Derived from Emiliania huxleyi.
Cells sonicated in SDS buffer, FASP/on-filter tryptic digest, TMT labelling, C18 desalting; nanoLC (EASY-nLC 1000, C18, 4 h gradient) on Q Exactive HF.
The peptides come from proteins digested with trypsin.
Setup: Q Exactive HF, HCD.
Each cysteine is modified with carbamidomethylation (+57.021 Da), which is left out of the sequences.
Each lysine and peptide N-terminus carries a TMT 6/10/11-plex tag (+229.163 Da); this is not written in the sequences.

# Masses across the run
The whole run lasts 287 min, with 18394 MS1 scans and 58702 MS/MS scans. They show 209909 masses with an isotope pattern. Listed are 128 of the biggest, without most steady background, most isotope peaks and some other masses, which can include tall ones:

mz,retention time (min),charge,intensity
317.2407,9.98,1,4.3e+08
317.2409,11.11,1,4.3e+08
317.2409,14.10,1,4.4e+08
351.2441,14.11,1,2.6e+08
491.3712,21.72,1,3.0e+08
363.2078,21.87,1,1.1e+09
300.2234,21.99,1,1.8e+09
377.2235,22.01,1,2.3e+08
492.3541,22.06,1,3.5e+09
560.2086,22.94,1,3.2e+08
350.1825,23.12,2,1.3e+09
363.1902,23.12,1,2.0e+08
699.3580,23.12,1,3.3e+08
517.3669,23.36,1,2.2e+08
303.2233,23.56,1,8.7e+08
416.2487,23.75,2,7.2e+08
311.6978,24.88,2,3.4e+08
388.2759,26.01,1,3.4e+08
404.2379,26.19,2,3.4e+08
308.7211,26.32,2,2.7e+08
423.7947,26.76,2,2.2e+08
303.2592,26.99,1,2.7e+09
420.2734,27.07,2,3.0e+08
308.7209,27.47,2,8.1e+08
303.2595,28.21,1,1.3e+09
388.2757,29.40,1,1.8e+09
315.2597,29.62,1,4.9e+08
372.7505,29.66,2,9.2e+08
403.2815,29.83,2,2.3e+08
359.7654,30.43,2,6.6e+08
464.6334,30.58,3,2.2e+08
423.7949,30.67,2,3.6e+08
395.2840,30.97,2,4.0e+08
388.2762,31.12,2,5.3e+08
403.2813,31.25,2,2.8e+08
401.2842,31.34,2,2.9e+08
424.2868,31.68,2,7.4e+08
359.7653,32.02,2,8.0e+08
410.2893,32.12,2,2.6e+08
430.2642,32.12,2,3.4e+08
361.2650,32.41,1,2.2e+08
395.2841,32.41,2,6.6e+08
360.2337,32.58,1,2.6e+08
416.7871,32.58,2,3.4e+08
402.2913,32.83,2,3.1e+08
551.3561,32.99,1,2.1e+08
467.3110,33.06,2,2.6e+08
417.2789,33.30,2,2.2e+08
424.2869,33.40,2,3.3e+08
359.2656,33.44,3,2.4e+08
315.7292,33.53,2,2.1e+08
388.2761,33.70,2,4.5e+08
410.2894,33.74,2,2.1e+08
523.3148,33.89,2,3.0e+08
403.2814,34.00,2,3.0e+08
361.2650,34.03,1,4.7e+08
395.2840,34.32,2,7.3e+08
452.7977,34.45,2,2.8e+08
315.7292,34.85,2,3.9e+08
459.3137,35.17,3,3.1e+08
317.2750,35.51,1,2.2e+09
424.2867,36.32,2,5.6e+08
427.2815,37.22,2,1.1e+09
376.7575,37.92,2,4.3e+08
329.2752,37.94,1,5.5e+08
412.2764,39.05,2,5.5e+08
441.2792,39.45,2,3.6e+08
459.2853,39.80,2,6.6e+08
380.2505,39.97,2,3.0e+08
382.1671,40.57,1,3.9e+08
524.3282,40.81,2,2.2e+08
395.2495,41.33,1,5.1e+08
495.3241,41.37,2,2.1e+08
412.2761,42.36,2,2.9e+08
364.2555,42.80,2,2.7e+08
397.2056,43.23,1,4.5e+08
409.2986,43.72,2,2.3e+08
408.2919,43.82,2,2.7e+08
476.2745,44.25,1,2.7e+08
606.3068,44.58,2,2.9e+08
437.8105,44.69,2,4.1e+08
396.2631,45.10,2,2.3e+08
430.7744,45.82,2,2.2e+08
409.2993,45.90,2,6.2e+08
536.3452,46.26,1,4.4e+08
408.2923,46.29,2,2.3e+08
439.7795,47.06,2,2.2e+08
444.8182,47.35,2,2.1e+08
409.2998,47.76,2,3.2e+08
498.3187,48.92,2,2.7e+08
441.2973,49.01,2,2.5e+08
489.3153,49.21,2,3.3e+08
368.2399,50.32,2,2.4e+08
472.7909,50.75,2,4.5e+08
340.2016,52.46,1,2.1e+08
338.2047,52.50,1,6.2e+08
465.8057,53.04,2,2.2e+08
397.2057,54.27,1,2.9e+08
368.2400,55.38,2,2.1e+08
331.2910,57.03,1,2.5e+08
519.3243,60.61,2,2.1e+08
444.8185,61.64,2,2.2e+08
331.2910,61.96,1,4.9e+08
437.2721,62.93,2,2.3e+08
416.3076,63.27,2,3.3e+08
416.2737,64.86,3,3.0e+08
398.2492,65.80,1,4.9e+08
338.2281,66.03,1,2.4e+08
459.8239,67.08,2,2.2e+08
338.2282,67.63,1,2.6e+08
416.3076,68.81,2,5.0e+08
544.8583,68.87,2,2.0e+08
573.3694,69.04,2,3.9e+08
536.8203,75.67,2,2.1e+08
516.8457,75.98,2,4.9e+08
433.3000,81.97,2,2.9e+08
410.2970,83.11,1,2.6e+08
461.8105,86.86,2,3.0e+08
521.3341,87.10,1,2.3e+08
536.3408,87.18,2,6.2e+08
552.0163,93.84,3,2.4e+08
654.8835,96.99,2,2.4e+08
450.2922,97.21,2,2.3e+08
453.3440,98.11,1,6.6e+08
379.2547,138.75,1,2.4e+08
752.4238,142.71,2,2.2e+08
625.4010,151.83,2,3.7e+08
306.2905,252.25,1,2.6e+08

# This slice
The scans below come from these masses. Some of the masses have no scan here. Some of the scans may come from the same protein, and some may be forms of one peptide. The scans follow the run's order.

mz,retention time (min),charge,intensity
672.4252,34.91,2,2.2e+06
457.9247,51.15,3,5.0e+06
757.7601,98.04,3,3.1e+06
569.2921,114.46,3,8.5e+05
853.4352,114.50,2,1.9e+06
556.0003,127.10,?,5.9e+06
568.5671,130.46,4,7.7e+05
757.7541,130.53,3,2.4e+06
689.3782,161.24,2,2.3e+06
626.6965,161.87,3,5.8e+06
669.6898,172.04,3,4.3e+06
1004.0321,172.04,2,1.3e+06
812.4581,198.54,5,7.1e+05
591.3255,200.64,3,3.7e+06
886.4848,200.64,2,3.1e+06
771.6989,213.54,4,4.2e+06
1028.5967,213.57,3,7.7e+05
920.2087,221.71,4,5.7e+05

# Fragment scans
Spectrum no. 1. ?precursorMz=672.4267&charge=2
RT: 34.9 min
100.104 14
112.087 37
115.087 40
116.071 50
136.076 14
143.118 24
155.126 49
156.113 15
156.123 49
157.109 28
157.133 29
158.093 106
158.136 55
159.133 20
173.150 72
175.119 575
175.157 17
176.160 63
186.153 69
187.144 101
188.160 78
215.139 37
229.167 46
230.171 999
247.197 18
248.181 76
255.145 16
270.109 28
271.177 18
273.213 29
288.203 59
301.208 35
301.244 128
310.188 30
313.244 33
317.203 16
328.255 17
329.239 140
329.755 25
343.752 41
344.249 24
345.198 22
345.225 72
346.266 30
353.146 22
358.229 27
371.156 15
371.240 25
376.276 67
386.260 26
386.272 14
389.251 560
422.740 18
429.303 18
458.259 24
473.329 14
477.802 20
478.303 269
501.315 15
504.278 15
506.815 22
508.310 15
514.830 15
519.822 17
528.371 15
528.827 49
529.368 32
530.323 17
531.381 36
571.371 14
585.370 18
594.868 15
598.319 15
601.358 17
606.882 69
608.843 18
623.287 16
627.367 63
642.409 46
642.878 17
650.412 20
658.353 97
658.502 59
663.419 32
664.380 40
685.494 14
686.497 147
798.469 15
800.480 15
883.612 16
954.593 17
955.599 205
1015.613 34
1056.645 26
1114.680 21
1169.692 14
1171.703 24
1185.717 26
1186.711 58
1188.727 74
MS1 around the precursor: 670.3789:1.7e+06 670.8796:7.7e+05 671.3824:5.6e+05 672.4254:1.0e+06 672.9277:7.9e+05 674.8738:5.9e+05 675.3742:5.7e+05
Rank 1: VKPGDTIR
Reliability: very likely
Protein: pyruvate carboxylase (EHUX00137_LOCUS17370, A0A7S3SBE0)
Peak identities: 112.087 (imm R-NH3) | 157.109 (y1-H2O) | 158.093 (y1-NH3) | 175.119 (y1) | 187.144 (internal TI-CO) | 215.139 (internal TI) | 230.171 (cleaved tag) | 270.109 (internal PGD) | 271.177 (y2-NH3) | 288.203 (y2) | 301.244 (a1) | 329.239 (b1) | 371.156 (internal PGDT) | 371.240 (y3-H2O) | 389.251 (y3) | 478.303 (b5²⁺) | 504.278 (y4) | 508.310 (y7²⁺) | 519.822 (b6-H2O²⁺) | 528.827 (b6²⁺) | 585.370 (b7²⁺) | 627.367 (internal KPGD) | 658.353 (y6) | 658.502 (a2) | 663.419 (p-H2O²⁺) | 686.497 (b2) | 955.599 (b5) | 1015.613 (y7) | 1056.645 (b6)

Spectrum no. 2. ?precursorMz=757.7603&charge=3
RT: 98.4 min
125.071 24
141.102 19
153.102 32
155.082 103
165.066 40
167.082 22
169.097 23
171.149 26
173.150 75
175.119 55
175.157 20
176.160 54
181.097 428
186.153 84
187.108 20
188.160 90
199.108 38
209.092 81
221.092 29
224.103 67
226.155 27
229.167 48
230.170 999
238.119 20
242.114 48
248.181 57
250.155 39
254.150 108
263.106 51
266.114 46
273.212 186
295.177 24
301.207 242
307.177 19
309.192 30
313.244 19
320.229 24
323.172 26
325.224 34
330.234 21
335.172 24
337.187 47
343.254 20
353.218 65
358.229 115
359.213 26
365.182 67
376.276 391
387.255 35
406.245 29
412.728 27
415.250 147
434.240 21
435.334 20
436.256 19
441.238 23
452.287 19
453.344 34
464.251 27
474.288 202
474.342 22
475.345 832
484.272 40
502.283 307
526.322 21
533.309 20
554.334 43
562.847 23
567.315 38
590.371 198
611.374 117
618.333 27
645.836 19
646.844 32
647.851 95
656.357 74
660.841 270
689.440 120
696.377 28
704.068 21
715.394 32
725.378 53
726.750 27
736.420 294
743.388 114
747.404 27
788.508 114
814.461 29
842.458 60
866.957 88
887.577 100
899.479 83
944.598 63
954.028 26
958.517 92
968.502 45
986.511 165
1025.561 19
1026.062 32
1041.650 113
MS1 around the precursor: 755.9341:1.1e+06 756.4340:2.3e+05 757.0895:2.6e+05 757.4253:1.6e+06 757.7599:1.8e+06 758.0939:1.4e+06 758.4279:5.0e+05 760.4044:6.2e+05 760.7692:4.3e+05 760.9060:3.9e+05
Rank 1: AGGSPGSVGSPM(ox)PGVVVDVK
Reliability: very likely
Protein: pyruvate carboxylase (EHUX00137_LOCUS17370, A0A7S3SBE0)
Peak identities: 155.082 (internal PG) | 169.097 (internal SV-H2O) | 187.108 (internal SV) | 224.103 (internal GSP-H2O) | 230.170 (cleaved tag) | 242.114 (internal GSP) | 254.150 (internal PGV) | 273.212 (a1) | 301.207 (b1) | 330.234 (a2) | 353.218 (internal PGVV) | 358.229 (b2) | 376.276 (y1) | 387.255 (a3) | 415.250 (b3) | 452.287 (internal PGVVV) | 474.288 (a4) | 475.345 (y2) | 484.272 (b4-H2O) | 502.283 (b4) | 567.315 (internal PGVVVD) | 590.371 (y3) | 656.357 (b6) | 689.440 (y4) | 715.394 (y12²⁺) | 725.378 (b7-H2O) | 736.420 (p-CH4SO³⁺) | 743.388 (b7) | 788.508 (y5) | 814.461 (a8) | 842.458 (b8) | 887.577 (y6) | 899.479 (b9) | 944.598 (y7) | 958.517 (a10) | 968.502 (b10-H2O) | 986.511 (b10) | 1041.650 (y8)

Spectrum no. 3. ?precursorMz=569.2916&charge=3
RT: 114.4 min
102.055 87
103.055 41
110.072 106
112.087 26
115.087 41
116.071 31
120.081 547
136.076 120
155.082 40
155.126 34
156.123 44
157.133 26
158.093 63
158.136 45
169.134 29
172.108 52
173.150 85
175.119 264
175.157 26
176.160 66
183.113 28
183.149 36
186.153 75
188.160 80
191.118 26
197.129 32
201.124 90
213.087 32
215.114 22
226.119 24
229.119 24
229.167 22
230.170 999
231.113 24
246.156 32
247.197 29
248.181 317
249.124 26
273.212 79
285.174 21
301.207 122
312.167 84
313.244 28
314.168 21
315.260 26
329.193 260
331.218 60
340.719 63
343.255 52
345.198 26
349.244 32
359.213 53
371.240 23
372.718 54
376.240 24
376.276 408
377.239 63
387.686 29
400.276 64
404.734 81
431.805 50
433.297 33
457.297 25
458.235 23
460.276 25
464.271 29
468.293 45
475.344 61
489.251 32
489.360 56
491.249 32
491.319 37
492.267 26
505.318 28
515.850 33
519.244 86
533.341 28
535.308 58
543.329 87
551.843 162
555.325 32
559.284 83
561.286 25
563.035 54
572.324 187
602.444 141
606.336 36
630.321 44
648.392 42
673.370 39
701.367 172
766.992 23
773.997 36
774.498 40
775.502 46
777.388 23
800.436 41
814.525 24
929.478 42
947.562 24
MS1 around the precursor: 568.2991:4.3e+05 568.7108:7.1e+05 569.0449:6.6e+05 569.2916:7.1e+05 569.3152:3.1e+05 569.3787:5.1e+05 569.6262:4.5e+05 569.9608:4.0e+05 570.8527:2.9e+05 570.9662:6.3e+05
Rank 1: AVGDEVEFATEPGR
Reliability: near certain
Protein: pyruvate carboxylase (EHUX00137_LOCUS17370, A0A7S3SBE0)
Peak identities: 102.055 (imm E) | 112.087 (imm R-NH3) | 120.081 (imm F) | 158.093 (y1-NH3) | 175.119 (y1) | 215.114 (y2-NH3) | 230.170 (cleaved tag) | 273.212 (a1) | 301.207 (b1) | 312.167 (y3-NH3) | 329.193 (y3) | 400.276 (b2) | 457.297 (b3) | 458.235 (y4) | 559.284 (y5) | 572.324 (b4) | 630.321 (y6) | 673.370 (a5) | 701.367 (b5) | 777.388 (y7) | 800.436 (b6) | 929.478 (b7)

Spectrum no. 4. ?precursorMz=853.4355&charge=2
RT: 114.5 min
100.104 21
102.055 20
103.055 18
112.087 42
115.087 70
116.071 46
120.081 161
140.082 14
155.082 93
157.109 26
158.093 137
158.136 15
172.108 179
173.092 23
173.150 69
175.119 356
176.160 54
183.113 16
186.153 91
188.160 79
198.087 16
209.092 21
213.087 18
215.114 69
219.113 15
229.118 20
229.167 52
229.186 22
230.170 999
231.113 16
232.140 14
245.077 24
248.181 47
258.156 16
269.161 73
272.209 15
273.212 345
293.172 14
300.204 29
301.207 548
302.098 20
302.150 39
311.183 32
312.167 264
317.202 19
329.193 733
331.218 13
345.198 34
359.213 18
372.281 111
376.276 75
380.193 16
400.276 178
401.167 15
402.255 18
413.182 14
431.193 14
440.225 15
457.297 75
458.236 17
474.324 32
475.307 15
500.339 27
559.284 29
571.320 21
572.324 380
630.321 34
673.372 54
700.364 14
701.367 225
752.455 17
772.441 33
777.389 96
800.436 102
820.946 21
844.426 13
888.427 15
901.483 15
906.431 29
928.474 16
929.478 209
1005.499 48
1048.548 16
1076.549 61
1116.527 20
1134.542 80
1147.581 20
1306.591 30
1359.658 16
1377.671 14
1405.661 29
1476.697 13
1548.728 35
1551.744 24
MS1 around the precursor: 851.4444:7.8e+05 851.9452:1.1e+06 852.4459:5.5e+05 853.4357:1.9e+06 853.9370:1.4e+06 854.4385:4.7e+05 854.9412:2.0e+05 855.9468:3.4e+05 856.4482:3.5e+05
The same neutral mass as scan 3, in a different charge state and at about the same time. Shared peaks include that scan's b6, b7, y1, y3, y4, y5, y6 and y7.
Rank 1: AVGDEVEFATEPGR
Reliability: near certain
Protein: pyruvate carboxylase (EHUX00137_LOCUS17370, A0A7S3SBE0)
Peak identities: 102.055 (imm E) | 112.087 (imm R-NH3) | 120.081 (imm F) | 155.082 (internal PG) | 157.109 (y1-H2O) | 158.093 (y1-NH3) | 173.092 (internal AT) | 175.119 (y1) | 215.114 (y2-NH3) | 219.113 (internal FA) | 229.118 (internal EV) | 230.170 (cleaved tag) | 232.140 (y2) | 245.077 (internal DE) | 273.212 (a1) | 301.207 (b1) | 302.098 (internal GDE) | 311.183 (y3-H2O) | 312.167 (y3-NH3) | 329.193 (y3) | 372.281 (a2) | 380.193 (y7-H2O²⁺) | 400.276 (b2) | 401.167 (internal VGDE) | 440.225 (y4-H2O) | 457.297 (b3) | 458.236 (y4) | 559.284 (y5) | 572.324 (b4) | 630.321 (y6) | 673.372 (a5) | 701.367 (b5) | 772.441 (a6) | 777.389 (y7) | 800.436 (b6) | 844.426 (p-H2O²⁺) | 888.427 (y8-H2O) | 901.483 (a7) | 906.431 (y8) | 929.478 (b7) | 1005.499 (y9) | 1048.548 (a8) | 1076.549 (b8) | 1116.527 (y10-H2O) | 1134.542 (y10) | 1147.581 (b9) | 1306.591 (y12) | 1359.658 (b11-H2O) | 1377.671 (b11) | 1405.661 (y13)

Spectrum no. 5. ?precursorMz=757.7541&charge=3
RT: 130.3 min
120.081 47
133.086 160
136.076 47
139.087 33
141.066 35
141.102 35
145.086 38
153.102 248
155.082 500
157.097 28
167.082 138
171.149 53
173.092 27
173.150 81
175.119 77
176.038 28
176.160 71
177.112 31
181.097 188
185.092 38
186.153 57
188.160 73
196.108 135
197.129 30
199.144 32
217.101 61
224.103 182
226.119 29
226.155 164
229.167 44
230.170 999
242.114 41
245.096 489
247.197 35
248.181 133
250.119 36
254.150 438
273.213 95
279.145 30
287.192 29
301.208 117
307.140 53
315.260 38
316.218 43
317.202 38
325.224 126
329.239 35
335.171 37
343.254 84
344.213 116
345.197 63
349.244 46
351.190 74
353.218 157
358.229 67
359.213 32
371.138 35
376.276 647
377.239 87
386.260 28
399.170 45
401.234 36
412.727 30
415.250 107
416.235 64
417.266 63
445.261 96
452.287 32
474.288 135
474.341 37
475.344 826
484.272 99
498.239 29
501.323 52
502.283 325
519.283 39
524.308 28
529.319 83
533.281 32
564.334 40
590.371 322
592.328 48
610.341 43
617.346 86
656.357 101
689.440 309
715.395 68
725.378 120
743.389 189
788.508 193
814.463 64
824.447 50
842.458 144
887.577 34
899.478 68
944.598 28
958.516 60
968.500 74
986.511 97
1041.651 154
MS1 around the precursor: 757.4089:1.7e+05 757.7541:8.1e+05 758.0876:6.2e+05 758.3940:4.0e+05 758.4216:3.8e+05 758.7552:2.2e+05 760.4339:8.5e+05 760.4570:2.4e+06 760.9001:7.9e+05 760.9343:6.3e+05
The same precursor as scan 2, but 32 min later. Shared peaks include scan 2's y2, y3, y4, y5, y6, y7, y8 and y12²⁺.
Rank 1: AGGSPGSVGSPM(ox)PGVVVDVK
Reliability: near certain
Protein: pyruvate carboxylase (EHUX00137_LOCUS17370, A0A7S3SBE0)
Peak identities: 224.103 (internal GSP-H2O) | 230.170 (cleaved tag) | 242.114 (internal GSP) | 254.150 (internal PGV) | 273.213 (a1) | 301.208 (b1) | 353.218 (internal PGVV) | 358.229 (b2) | 376.276 (y1) | 399.170 (internal PM(ox)PG) | 415.250 (b3) | 452.287 (internal PGVVV) | 474.288 (a4) | 475.344 (y2) | 484.272 (b4-H2O) | 498.239 (internal PM(ox)PGV) | 502.283 (b4) | 590.371 (y3) | 656.357 (b6) | 689.440 (y4) | 715.395 (y12²⁺) | 725.378 (b7-H2O) | 743.389 (b7) | 788.508 (y5) | 814.463 (a8) | 824.447 (b8-H2O) | 842.458 (b8) | 887.577 (y6) | 899.478 (b9) | 944.598 (y7) | 958.516 (a10) | 968.500 (b10-H2O) | 986.511 (b10) | 1041.651 (y8)

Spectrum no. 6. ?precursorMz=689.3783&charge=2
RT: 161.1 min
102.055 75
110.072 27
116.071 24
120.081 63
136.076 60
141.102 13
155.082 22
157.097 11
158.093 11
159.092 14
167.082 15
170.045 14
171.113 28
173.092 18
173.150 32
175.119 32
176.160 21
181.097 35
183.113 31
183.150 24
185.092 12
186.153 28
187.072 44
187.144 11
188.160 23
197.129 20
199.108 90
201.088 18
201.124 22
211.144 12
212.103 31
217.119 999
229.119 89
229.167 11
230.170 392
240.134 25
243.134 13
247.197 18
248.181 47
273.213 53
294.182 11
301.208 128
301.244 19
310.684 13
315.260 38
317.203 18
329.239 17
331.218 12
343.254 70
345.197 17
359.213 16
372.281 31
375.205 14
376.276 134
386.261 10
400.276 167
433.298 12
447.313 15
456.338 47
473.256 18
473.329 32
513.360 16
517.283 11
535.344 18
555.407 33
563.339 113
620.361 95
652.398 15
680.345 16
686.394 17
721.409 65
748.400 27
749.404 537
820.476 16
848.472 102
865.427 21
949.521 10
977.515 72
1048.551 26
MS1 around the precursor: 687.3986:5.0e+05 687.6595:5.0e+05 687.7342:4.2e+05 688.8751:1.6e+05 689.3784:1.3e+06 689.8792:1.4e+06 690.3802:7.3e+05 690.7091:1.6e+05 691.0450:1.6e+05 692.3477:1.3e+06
Rank 1: AVYGEVEALPT
Reliability: near certain
Protein: pyruvate carboxylase (EHUX00137_LOCUS17370, A0A7S3SBE0)
Peak identities: 102.055 (y1-H2O) | 136.076 (imm Y) | 173.092 (internal EA-CO) | 183.150 (internal LP-CO) | 187.072 (internal GE) | 199.108 (y2-H2O) | 201.088 (internal EA) | 201.124 (internal EV-CO) | 211.144 (internal LP) | 217.119 (y2) | 229.119 (internal EV) | 230.170 (cleaved tag) | 273.213 (a1) | 301.208 (b1) | 372.281 (a2) | 400.276 (b2) | 535.344 (a3) | 563.339 (b3) | 620.361 (b4) | 721.409 (a5) | 749.404 (b5) | 820.476 (a6) | 848.472 (b6) | 949.521 (a7) | 977.515 (b7) | 1048.551 (b8)

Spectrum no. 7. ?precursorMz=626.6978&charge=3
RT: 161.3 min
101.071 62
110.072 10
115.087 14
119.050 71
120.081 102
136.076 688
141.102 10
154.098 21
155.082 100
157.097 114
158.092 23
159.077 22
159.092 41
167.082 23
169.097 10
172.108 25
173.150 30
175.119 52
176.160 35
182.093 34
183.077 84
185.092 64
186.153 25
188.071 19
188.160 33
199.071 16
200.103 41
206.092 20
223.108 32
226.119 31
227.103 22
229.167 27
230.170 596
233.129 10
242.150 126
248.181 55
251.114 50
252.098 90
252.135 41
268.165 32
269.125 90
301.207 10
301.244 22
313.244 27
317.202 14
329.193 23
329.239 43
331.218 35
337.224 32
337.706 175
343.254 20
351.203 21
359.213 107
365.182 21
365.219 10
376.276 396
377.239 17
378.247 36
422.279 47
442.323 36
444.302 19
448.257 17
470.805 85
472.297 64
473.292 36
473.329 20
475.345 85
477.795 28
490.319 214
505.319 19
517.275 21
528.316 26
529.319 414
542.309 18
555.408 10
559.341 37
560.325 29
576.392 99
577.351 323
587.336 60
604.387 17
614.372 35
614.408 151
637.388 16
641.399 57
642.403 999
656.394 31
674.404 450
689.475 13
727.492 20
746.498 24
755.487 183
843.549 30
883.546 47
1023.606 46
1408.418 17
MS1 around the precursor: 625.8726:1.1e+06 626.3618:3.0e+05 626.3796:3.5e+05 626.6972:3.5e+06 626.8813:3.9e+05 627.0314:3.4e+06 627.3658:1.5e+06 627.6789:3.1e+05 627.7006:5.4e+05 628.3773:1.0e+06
Rank 1: ELGLLQASYPSNK
Reliability: near certain
Protein: pyruvate carboxylase (EHUX00137_LOCUS17370, A0A7S3SBE0)
Peak identities: 101.071 (imm Q) | 136.076 (imm Y) | 157.097 (internal PS-CO) | 159.077 (internal AS) | 167.082 (internal PS-H2O) | 172.108 (internal QA-CO) | 185.092 (internal PS) | 200.103 (internal QA) | 230.170 (cleaved tag) | 242.150 (internal LQ) | 329.193 (y4-NH3²⁺) | 331.218 (a1) | 337.706 (y4²⁺) | 359.213 (b1) | 376.276 (y1) | 444.302 (a2) | 472.297 (b2) | 473.292 (y2-NH3) | 490.319 (y2) | 529.319 (b3) | 559.341 (y3-H2O) | 560.325 (y3-NH3) | 577.351 (y3) | 614.408 (a4) | 642.403 (b4) | 656.394 (y4-H2O) | 674.404 (y4) | 727.492 (a5) | 755.487 (b5) | 883.546 (b6) | 1023.606 (b8-H2O)

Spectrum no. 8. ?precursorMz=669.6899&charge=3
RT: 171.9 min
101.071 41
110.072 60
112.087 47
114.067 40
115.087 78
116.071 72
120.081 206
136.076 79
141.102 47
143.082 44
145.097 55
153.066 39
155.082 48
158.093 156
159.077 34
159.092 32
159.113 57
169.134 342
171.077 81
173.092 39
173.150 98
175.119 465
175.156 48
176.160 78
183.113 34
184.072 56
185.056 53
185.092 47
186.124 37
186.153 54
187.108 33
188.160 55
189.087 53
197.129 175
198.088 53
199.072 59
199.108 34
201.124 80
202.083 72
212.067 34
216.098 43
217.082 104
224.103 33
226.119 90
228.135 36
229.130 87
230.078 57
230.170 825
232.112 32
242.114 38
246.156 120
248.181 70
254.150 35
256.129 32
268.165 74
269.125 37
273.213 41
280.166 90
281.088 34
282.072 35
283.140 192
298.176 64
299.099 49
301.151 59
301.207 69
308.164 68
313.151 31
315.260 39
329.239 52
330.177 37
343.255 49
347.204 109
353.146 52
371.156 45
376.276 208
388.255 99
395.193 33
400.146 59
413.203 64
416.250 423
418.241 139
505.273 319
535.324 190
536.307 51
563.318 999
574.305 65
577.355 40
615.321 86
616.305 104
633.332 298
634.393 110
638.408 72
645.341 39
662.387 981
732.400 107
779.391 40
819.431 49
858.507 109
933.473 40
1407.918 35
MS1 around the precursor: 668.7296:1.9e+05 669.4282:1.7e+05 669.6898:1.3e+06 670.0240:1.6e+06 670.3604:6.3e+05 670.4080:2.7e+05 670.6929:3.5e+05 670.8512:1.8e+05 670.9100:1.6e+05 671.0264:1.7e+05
Rank 1: WFVPVTDNSVQSATAR
Reliability: near certain
Protein: pyruvate carboxylase (EHUX00137_LOCUS17370, A0A7S3SBE0)
Peak identities: 101.071 (imm Q) | 112.087 (imm R-NH3) | 120.081 (imm F) | 145.097 (internal AT-CO) | 155.082 (internal AT-H2O) | 158.093 (y1-NH3) | 159.077 (internal SA) | 159.092 (imm W) | 159.113 (internal SV-CO) | 169.134 (internal VP-CO) | 173.092 (internal AT) | 175.119 (y1) | 183.113 (internal VT-H2O) | 184.072 (internal NS-H2O) | 187.108 (internal SV) | 189.087 (internal TD-CO) | 197.129 (internal VP) | 198.088 (internal QS-H2O) | 199.072 (internal TD-H2O) | 201.124 (internal VT) | 202.083 (internal NS) | 216.098 (internal QS) | 217.082 (internal TD) | 228.135 (internal VQ) | 229.130 (y2-NH3) | 230.078 (internal DN) | 230.170 (cleaved tag) | 246.156 (y2) | 280.166 (internal PVT-H2O) | 283.140 (internal NSV-H2O) | 298.176 (internal PVT) | 301.151 (internal NSV) | 308.164 (y6-H2O²⁺) | 330.177 (y3-NH3) | 347.204 (y3) | 388.255 (a1) | 413.203 (internal PVTD) | 416.250 (b1) | 418.241 (y4) | 505.273 (y5) | 535.324 (a2) | 563.318 (b2) | 615.321 (y6-H2O) | 616.305 (y6-NH3) | 633.332 (y6) | 634.393 (a3) | 662.387 (b3) | 732.400 (y7) | 819.431 (y8) | 858.507 (b5) | 933.473 (y9)

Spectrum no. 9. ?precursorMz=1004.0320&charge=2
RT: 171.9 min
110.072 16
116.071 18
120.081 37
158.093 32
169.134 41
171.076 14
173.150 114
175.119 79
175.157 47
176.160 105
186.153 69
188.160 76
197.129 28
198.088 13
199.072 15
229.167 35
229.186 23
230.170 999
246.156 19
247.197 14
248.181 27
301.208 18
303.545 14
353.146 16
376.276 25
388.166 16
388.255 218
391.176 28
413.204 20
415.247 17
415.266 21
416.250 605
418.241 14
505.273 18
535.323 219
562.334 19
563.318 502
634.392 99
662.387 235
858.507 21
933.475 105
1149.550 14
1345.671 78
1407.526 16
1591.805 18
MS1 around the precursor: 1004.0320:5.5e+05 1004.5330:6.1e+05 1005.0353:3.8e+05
The same neutral mass as scan 8, at another charge and at about the same time. The peaks in common include that scan's b2, b3, b5, y1, y2, y4, y5 and y9.
Rank 1: WFVPVTDNSVQSATAR
Reliability: near certain
Protein: pyruvate carboxylase (EHUX00137_LOCUS17370, A0A7S3SBE0)
Peak identities: 120.081 (imm F) | 158.093 (y1-NH3) | 169.134 (internal VP-CO) | 175.119 (y1) | 197.129 (internal VP) | 230.170 (cleaved tag) | 246.156 (y2) | 388.255 (a1) | 413.204 (internal PVTD) | 416.250 (b1) | 418.241 (y4) | 505.273 (y5) | 535.323 (a2) | 563.318 (b2) | 634.392 (a3) | 662.387 (b3) | 858.507 (b5) | 933.475 (y9) | 1149.550 (y11) | 1345.671 (y13) | 1591.805 (y15)

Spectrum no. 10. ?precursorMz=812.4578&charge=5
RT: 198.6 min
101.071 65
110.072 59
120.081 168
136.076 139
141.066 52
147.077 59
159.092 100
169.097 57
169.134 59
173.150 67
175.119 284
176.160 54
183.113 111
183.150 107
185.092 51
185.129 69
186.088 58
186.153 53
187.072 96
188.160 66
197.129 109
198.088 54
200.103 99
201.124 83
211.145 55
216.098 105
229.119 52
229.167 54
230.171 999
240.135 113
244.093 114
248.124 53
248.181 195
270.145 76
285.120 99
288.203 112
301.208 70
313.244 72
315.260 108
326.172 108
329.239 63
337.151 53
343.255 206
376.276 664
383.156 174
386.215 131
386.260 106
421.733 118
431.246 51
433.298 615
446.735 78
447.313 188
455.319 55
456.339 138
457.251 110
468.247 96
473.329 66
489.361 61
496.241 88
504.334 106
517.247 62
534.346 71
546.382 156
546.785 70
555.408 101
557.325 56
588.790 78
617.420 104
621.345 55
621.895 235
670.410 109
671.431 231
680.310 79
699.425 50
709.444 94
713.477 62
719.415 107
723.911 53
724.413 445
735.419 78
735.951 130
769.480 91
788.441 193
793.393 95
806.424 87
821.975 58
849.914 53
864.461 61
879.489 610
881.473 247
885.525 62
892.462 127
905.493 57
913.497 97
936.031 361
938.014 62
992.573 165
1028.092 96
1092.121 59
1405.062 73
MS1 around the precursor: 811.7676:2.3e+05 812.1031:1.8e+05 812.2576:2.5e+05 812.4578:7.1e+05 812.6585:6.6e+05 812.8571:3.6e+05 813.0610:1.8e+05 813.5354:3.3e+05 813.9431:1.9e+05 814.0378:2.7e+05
Rank 1: LLVSAGDKVEGDDLLAQIGEGAPKEEGGSSAK picked at isotope +1
Reliability: near certain
Protein: pyruvate carboxylase (EHUX00137_LOCUS17370, A0A7S3SBE0)
Peak identities: 101.071 (imm Q) | 198.088 (internal SAG-H2O) | 216.098 (internal SAG) | 230.171 (cleaved tag) | 244.093 (internal AGD) | 315.260 (a1) | 343.255 (b1) | 376.276 (y1) | 447.313 (y2) | 456.339 (b2) | 534.346 (y3) | 555.408 (b3) | 621.895 (b8²⁺) | 671.431 (b9²⁺) | 713.477 (b5) | 724.413 (y10²⁺) | 735.419 (y6) | 735.951 (b10²⁺) | 788.441 (y12²⁺) | 821.975 (b12²⁺) | 864.461 (y7) | 879.489 (b13²⁺) | 881.473 (y14²⁺) | 885.525 (b7) | 936.031 (b14²⁺) | 938.014 (y15²⁺) | 992.573 (b15²⁺) | 1028.092 (b16²⁺) | 1092.121 (b17²⁺)

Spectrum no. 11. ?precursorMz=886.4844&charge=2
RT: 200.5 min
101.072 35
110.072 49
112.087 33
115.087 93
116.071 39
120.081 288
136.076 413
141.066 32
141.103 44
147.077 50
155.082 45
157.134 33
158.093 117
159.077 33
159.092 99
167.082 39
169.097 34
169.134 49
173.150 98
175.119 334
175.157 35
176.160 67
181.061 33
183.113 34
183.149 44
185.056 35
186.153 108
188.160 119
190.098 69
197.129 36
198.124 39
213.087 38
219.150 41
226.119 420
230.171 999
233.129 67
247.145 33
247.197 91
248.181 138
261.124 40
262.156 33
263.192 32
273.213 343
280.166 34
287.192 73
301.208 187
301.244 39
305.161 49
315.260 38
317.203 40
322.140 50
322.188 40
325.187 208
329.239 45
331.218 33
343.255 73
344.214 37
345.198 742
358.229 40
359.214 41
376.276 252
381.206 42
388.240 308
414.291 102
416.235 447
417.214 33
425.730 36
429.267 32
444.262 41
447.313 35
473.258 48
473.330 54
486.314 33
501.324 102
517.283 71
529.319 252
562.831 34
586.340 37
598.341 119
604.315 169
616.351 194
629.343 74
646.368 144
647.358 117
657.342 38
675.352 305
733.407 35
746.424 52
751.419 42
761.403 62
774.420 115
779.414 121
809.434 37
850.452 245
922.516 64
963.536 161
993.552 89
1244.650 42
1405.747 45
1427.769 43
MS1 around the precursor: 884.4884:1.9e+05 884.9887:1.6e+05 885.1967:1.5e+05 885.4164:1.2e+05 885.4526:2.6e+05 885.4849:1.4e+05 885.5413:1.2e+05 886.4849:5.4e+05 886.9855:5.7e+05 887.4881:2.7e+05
Rank 1: DALSYALYPQVFR
Reliability: near certain
Protein: pyruvate carboxylase (EHUX00137_LOCUS17370, A0A7S3SBE0)
Peak identities: 101.072 (imm Q) | 112.087 (imm R-NH3) | 120.081 (imm F) | 136.076 (imm Y) | 158.093 (y1-NH3) | 175.119 (y1) | 198.124 (internal PQ-CO) | 219.150 (internal VF-CO) | 226.119 (internal PQ) | 230.171 (cleaved tag) | 233.129 (internal YP-CO) | 247.145 (internal VF) | 261.124 (internal YP) | 305.161 (y2-NH3) | 317.203 (a1) | 322.140 (internal SYA) | 322.188 (y2) | 325.187 (internal PQV) | 345.198 (b1) | 388.240 (a2) | 416.235 (b2) | 501.324 (a3) | 529.319 (b3) | 598.341 (b4-H2O) | 616.351 (b4) | 629.343 (y5-NH3) | 646.368 (y5) | 751.419 (a5) | 761.403 (b5-H2O) | 779.414 (b5) | 809.434 (y6) | 850.452 (b6) | 922.516 (y7) | 963.536 (b7) | 993.552 (y8) | 1427.769 (y12)

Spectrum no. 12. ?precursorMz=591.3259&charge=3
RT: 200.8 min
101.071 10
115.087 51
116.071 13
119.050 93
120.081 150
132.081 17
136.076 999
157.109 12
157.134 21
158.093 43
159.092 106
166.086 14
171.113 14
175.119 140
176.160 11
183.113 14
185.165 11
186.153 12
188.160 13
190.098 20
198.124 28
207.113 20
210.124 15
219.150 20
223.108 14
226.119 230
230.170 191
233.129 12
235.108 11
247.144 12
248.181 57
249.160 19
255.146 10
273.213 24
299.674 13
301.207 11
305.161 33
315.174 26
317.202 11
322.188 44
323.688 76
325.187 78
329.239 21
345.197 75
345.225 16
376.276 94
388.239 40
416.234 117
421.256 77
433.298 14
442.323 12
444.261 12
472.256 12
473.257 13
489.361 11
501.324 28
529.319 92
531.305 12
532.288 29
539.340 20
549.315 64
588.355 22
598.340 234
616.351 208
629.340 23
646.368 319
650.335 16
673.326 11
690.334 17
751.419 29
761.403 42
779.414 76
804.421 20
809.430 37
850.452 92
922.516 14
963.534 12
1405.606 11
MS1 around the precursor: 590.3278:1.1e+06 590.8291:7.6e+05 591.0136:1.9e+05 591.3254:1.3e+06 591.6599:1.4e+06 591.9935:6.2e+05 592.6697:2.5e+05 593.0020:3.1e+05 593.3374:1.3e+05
Same neutral mass as scan 11, in a different charge state and at about the same time. The peaks in common include that scan's b5, b6, b7, y1, y2, y5, y6 and y7.
Rank 1: DALSYALYPQVFR
Reliability: near certain
Protein: pyruvate carboxylase (EHUX00137_LOCUS17370, A0A7S3SBE0)
Peak identities: 101.071 (imm Q) | 120.081 (imm F) | 136.076 (imm Y) | 157.109 (y1-H2O) | 158.093 (y1-NH3) | 175.119 (y1) | 198.124 (internal PQ-CO) | 207.113 (internal YA-CO) | 219.150 (internal VF-CO) | 226.119 (internal PQ) | 230.170 (cleaved tag) | 235.108 (internal YA) | 247.144 (internal VF) | 305.161 (y2-NH3) | 315.174 (y5-NH3²⁺) | 317.202 (a1) | 322.188 (y2) | 323.688 (y5²⁺) | 325.187 (internal PQV) | 345.197 (b1) | 388.239 (a2) | 416.234 (b2) | 421.256 (y3) | 472.256 (internal PQVF) | 501.324 (a3) | 529.319 (b3) | 531.305 (y4-H2O) | 532.288 (y4-NH3) | 549.315 (y4) | 588.355 (a4) | 598.340 (b4-H2O) | 616.351 (b4) | 629.340 (y5-NH3) | 646.368 (y5) | 751.419 (a5) | 761.403 (b5-H2O) | 779.414 (b5) | 809.430 (y6) | 850.452 (b6) | 922.516 (y7) | 963.534 (b7)

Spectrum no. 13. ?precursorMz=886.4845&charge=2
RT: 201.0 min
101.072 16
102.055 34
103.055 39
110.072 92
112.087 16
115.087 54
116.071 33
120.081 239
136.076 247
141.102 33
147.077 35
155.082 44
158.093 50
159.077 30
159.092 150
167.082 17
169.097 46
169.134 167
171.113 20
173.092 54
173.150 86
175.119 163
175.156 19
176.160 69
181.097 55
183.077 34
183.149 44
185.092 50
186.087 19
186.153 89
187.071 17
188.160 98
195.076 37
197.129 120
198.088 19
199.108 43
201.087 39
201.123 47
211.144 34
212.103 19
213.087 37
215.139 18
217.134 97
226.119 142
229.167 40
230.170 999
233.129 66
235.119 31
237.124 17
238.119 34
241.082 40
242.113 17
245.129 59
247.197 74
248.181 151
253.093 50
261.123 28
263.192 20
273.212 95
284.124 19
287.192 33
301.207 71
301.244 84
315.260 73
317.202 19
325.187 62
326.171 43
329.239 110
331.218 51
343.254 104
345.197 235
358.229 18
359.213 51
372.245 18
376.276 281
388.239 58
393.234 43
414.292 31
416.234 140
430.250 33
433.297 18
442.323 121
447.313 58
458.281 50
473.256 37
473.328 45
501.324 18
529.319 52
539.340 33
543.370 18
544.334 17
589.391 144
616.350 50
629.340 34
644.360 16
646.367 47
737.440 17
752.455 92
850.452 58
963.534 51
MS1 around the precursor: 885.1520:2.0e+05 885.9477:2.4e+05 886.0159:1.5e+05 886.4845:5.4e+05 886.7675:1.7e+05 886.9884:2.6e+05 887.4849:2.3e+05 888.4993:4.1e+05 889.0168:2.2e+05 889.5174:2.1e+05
The same precursor as scan 11. The peaks in common include scan 11's b1, b2, b3, b4, b6, b7, y1 and y5.
Rank 1: DALSYALYPQVFR
Reliability: near certain
Protein: pyruvate carboxylase (EHUX00137_LOCUS17370, A0A7S3SBE0)
Peak identities: 101.072 (imm Q) | 112.087 (imm R-NH3) | 120.081 (imm F) | 136.076 (imm Y) | 158.093 (y1-NH3) | 175.119 (y1) | 230.170 (cleaved tag) | 317.202 (a1) | 325.187 (internal PQV) | 345.197 (b1) | 388.239 (a2) | 416.234 (b2) | 501.324 (a3) | 529.319 (b3) | 616.350 (b4) | 629.340 (y5-NH3) | 646.367 (y5) | 850.452 (b6) | 963.534 (b7)

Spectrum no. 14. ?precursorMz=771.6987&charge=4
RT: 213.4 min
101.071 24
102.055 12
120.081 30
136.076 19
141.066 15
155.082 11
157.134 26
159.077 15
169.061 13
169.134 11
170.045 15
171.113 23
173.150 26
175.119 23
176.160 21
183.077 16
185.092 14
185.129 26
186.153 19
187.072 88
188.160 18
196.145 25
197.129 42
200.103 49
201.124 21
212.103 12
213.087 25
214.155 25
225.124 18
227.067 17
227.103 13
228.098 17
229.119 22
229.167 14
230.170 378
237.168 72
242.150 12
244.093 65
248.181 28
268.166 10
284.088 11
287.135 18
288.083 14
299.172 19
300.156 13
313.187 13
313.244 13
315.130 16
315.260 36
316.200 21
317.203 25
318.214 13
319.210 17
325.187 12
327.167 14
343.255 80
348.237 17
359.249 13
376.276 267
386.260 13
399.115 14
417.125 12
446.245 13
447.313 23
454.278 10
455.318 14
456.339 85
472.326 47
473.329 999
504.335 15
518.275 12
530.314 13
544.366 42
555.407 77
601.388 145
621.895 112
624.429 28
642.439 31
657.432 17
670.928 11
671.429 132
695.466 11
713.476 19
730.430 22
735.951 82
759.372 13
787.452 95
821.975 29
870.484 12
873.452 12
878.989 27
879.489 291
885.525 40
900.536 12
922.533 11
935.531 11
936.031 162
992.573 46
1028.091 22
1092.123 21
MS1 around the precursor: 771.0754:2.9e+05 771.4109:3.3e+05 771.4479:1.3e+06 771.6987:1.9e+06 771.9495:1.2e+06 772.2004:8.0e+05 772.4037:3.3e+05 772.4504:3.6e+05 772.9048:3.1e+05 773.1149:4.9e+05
Rank 1: LLVSAGDKVEGDDLLAQIGEGAPK picked at isotope +1
Reliability: near certain
Protein: pyruvate carboxylase (EHUX00137_LOCUS17370, A0A7S3SBE0)
Peak identities: 101.071 (imm Q) | 102.055 (imm E) | 141.066 (internal SA-H2O) | 157.134 (internal LA-CO) | 159.077 (internal SA) | 169.061 (internal EG-H2O) | 171.113 (internal IG) | 185.129 (internal LA) | 187.072 (internal EG) | 200.103 (internal AQ) | 201.124 (internal VE-CO) | 214.155 (internal QI-CO) | 229.119 (internal VE) | 230.170 (cleaved tag) | 237.168 (y2²⁺) | 242.150 (internal QI) | 244.093 (internal AGD) | 288.083 (internal GDD) | 299.172 (internal QIG) | 300.156 (internal IGE) | 313.187 (internal LAQ) | 315.130 (internal GEGA) | 315.260 (a1) | 343.255 (b1) | 359.249 (y1-NH3) | 376.276 (y1) | 417.125 (internal EGDD) | 455.318 (y2-H2O) | 456.339 (b2) | 473.329 (y2) | 530.314 (internal GDK) | 544.366 (y3) | 555.407 (b3) | 601.388 (y4) | 621.895 (b8²⁺) | 624.429 (b4-H2O) | 642.439 (b4) | 671.429 (b9²⁺) | 695.466 (b5-H2O) | 713.476 (b5) | 730.430 (y5) | 735.951 (b10²⁺) | 787.452 (y6) | 821.975 (b12²⁺) | 870.484 (b13-H2O²⁺) | 879.489 (b13²⁺) | 885.525 (b7) | 900.536 (y7) | 936.031 (b14²⁺) | 992.573 (b15²⁺) | 1028.091 (b16²⁺) | 1092.123 (b17²⁺)

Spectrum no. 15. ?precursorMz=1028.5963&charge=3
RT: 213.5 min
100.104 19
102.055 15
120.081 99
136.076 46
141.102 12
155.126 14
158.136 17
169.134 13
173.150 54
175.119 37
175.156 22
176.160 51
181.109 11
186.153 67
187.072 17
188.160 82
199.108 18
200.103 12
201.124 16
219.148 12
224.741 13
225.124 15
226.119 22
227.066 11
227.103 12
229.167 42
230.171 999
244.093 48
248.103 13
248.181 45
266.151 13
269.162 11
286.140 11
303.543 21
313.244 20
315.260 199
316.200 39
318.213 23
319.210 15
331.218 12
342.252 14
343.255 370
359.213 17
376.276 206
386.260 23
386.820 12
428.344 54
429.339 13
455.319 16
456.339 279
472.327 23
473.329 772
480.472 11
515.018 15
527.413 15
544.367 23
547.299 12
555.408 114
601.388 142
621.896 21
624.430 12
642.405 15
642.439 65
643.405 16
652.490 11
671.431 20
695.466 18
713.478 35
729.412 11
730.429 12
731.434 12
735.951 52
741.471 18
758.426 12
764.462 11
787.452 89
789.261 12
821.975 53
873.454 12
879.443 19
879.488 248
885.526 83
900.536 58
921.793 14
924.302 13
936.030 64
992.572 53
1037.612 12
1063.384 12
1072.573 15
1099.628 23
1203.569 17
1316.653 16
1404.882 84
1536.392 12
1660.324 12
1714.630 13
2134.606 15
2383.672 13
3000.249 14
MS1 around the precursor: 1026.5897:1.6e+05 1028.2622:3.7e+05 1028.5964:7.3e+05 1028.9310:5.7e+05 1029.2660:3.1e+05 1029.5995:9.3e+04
Rank 1: LLVSAGDKVEGDDLLAQIGEGAPK picked at isotope +1
Reliability: near certain
Protein: pyruvate carboxylase (EHUX00137_LOCUS17370, A0A7S3SBE0)
Peak identities: 102.055 (imm E) | 187.072 (internal EG) | 200.103 (internal AQ) | 226.119 (internal GAP) | 230.171 (cleaved tag) | 244.093 (internal AGD) | 286.140 (internal VEG) | 315.260 (a1) | 343.255 (b1) | 376.276 (y1) | 428.344 (a2) | 455.319 (y2-H2O) | 456.339 (b2) | 473.329 (y2) | 527.413 (a3) | 544.367 (y3) | 555.408 (b3) | 601.388 (y4) | 621.896 (b8²⁺) | 624.430 (b4-H2O) | 642.439 (b4) | 671.431 (b9²⁺) | 695.466 (b5-H2O) | 713.478 (b5) | 730.429 (y5) | 731.434 (y5+i) | 735.951 (b10²⁺) | 764.462 (b11²⁺) | 787.452 (y6) | 821.975 (b12²⁺) | 879.488 (b13²⁺) | 885.526 (b7) | 900.536 (y7) | 936.030 (b14²⁺) | 992.572 (b15²⁺) | 1099.628 (y9)

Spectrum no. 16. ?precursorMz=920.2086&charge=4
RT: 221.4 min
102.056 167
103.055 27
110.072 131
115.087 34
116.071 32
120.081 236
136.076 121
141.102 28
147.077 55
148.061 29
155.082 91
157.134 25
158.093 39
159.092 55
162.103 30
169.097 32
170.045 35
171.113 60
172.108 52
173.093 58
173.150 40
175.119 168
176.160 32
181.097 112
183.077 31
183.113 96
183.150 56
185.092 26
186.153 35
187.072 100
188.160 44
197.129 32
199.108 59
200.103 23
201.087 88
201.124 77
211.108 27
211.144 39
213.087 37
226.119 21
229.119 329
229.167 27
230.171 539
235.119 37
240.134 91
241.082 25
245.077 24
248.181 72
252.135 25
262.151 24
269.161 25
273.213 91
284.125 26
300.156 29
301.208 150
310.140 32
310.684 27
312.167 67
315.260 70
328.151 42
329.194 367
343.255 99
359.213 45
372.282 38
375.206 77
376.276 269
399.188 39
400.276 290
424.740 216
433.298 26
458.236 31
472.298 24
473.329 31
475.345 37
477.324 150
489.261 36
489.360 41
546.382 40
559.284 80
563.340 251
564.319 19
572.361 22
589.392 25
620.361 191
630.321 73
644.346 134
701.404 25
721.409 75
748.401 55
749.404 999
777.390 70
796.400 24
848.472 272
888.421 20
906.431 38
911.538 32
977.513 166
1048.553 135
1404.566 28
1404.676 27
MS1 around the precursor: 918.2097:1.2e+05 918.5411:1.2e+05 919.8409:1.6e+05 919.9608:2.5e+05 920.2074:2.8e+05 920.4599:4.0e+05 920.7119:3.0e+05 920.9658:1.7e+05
Rank 1: AVYGEVEALPTEAFLHPM(ox)AVGDEVEFATEPGR picked at isotope +1
Reliability: very likely
Protein: pyruvate carboxylase (EHUX00137_LOCUS17370, A0A7S3SBE0)
Peak identities: 102.056 (imm E) | 110.072 (imm H) | 120.081 (imm F) | 136.076 (imm Y) | 155.082 (internal PG) | 158.093 (y1-NH3) | 171.113 (internal AV) | 173.093 (internal AT) | 175.119 (y1) | 181.097 (internal PT-H2O) | 183.077 (internal EA-H2O) | 183.150 (internal LP-CO) | 187.072 (internal GE) | 199.108 (internal PT) | 201.087 (internal EA) | 201.124 (internal EV-CO) | 211.108 (internal EV-H2O) | 211.144 (internal LP) | 229.119 (internal EV) | 230.171 (cleaved tag) | 235.119 (internal HP) | 245.077 (internal DE) | 273.213 (a1) | 284.125 (internal EPG) | 300.156 (internal VEA) | 301.208 (b1) | 310.140 (internal PTE-H2O) | 312.167 (y3-NH3) | 328.151 (internal PTE) | 329.194 (y3) | 372.282 (a2) | 399.188 (internal PTEA) | 400.276 (b2) | 458.236 (y4) | 559.284 (y5) | 563.340 (b3) | 620.361 (b4) | 630.321 (y6) | 721.409 (a5) | 749.404 (b5) | 777.390 (y7) | 848.472 (b6) | 888.421 (y8-H2O) | 906.431 (y8) | 977.513 (b7) | 1048.553 (b8)

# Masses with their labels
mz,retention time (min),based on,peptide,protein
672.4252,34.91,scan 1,VKPGDTIR,pyruvate carboxylase (A0A7S3SBE0)
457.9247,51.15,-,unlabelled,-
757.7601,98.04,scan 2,AGGSPGSVGSPM(ox)PGVVVDVK,pyruvate carboxylase (A0A7S3SBE0)
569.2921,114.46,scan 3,AVGDEVEFATEPGR,pyruvate carboxylase (A0A7S3SBE0)
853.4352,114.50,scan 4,AVGDEVEFATEPGR,pyruvate carboxylase (A0A7S3SBE0)
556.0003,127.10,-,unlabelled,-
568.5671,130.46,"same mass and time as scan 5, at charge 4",AGGSPGSVGSPM(ox)PGVVVDVK,pyruvate carboxylase (A0A7S3SBE0)
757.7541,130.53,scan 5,AGGSPGSVGSPM(ox)PGVVVDVK,pyruvate carboxylase (A0A7S3SBE0)
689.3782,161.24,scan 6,AVYGEVEALPT,pyruvate carboxylase (A0A7S3SBE0)
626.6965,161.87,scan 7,ELGLLQASYPSNK,pyruvate carboxylase (A0A7S3SBE0)
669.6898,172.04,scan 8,WFVPVTDNSVQSATAR,pyruvate carboxylase (A0A7S3SBE0)
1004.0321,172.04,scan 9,WFVPVTDNSVQSATAR,pyruvate carboxylase (A0A7S3SBE0)
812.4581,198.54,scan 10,LLVSAGDKVEGDDLLAQIGEGAPKEEGGSSAK picked at isotope +1,pyruvate carboxylase (A0A7S3SBE0)
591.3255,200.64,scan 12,DALSYALYPQVFR,pyruvate carboxylase (A0A7S3SBE0)
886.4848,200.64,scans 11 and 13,DALSYALYPQVFR,pyruvate carboxylase (A0A7S3SBE0)
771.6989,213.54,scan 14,LLVSAGDKVEGDDLLAQIGEGAPK picked at isotope +1,pyruvate carboxylase (A0A7S3SBE0)
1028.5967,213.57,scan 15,LLVSAGDKVEGDDLLAQIGEGAPK picked at isotope +1,pyruvate carboxylase (A0A7S3SBE0)
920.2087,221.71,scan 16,AVYGEVEALPTEAFLHPM(ox)AVGDEVEFATEPGR picked at isotope +1,pyruvate carboxylase (A0A7S3SBE0)

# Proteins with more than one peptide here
- Scans 1, 2, 3, 4, 5, 6, 7, 8, 9, 10, 11, 12, 13, 14, 15 and 16: 10 peptides of pyruvate carboxylase (EHUX00137_LOCUS17370, A0A7S3SBE0). These scans cover residues 1085-1097, 1101-1113, 1120-1151, 1180-1195, 1198-1225 and 1253-1284 of its 1297 residues.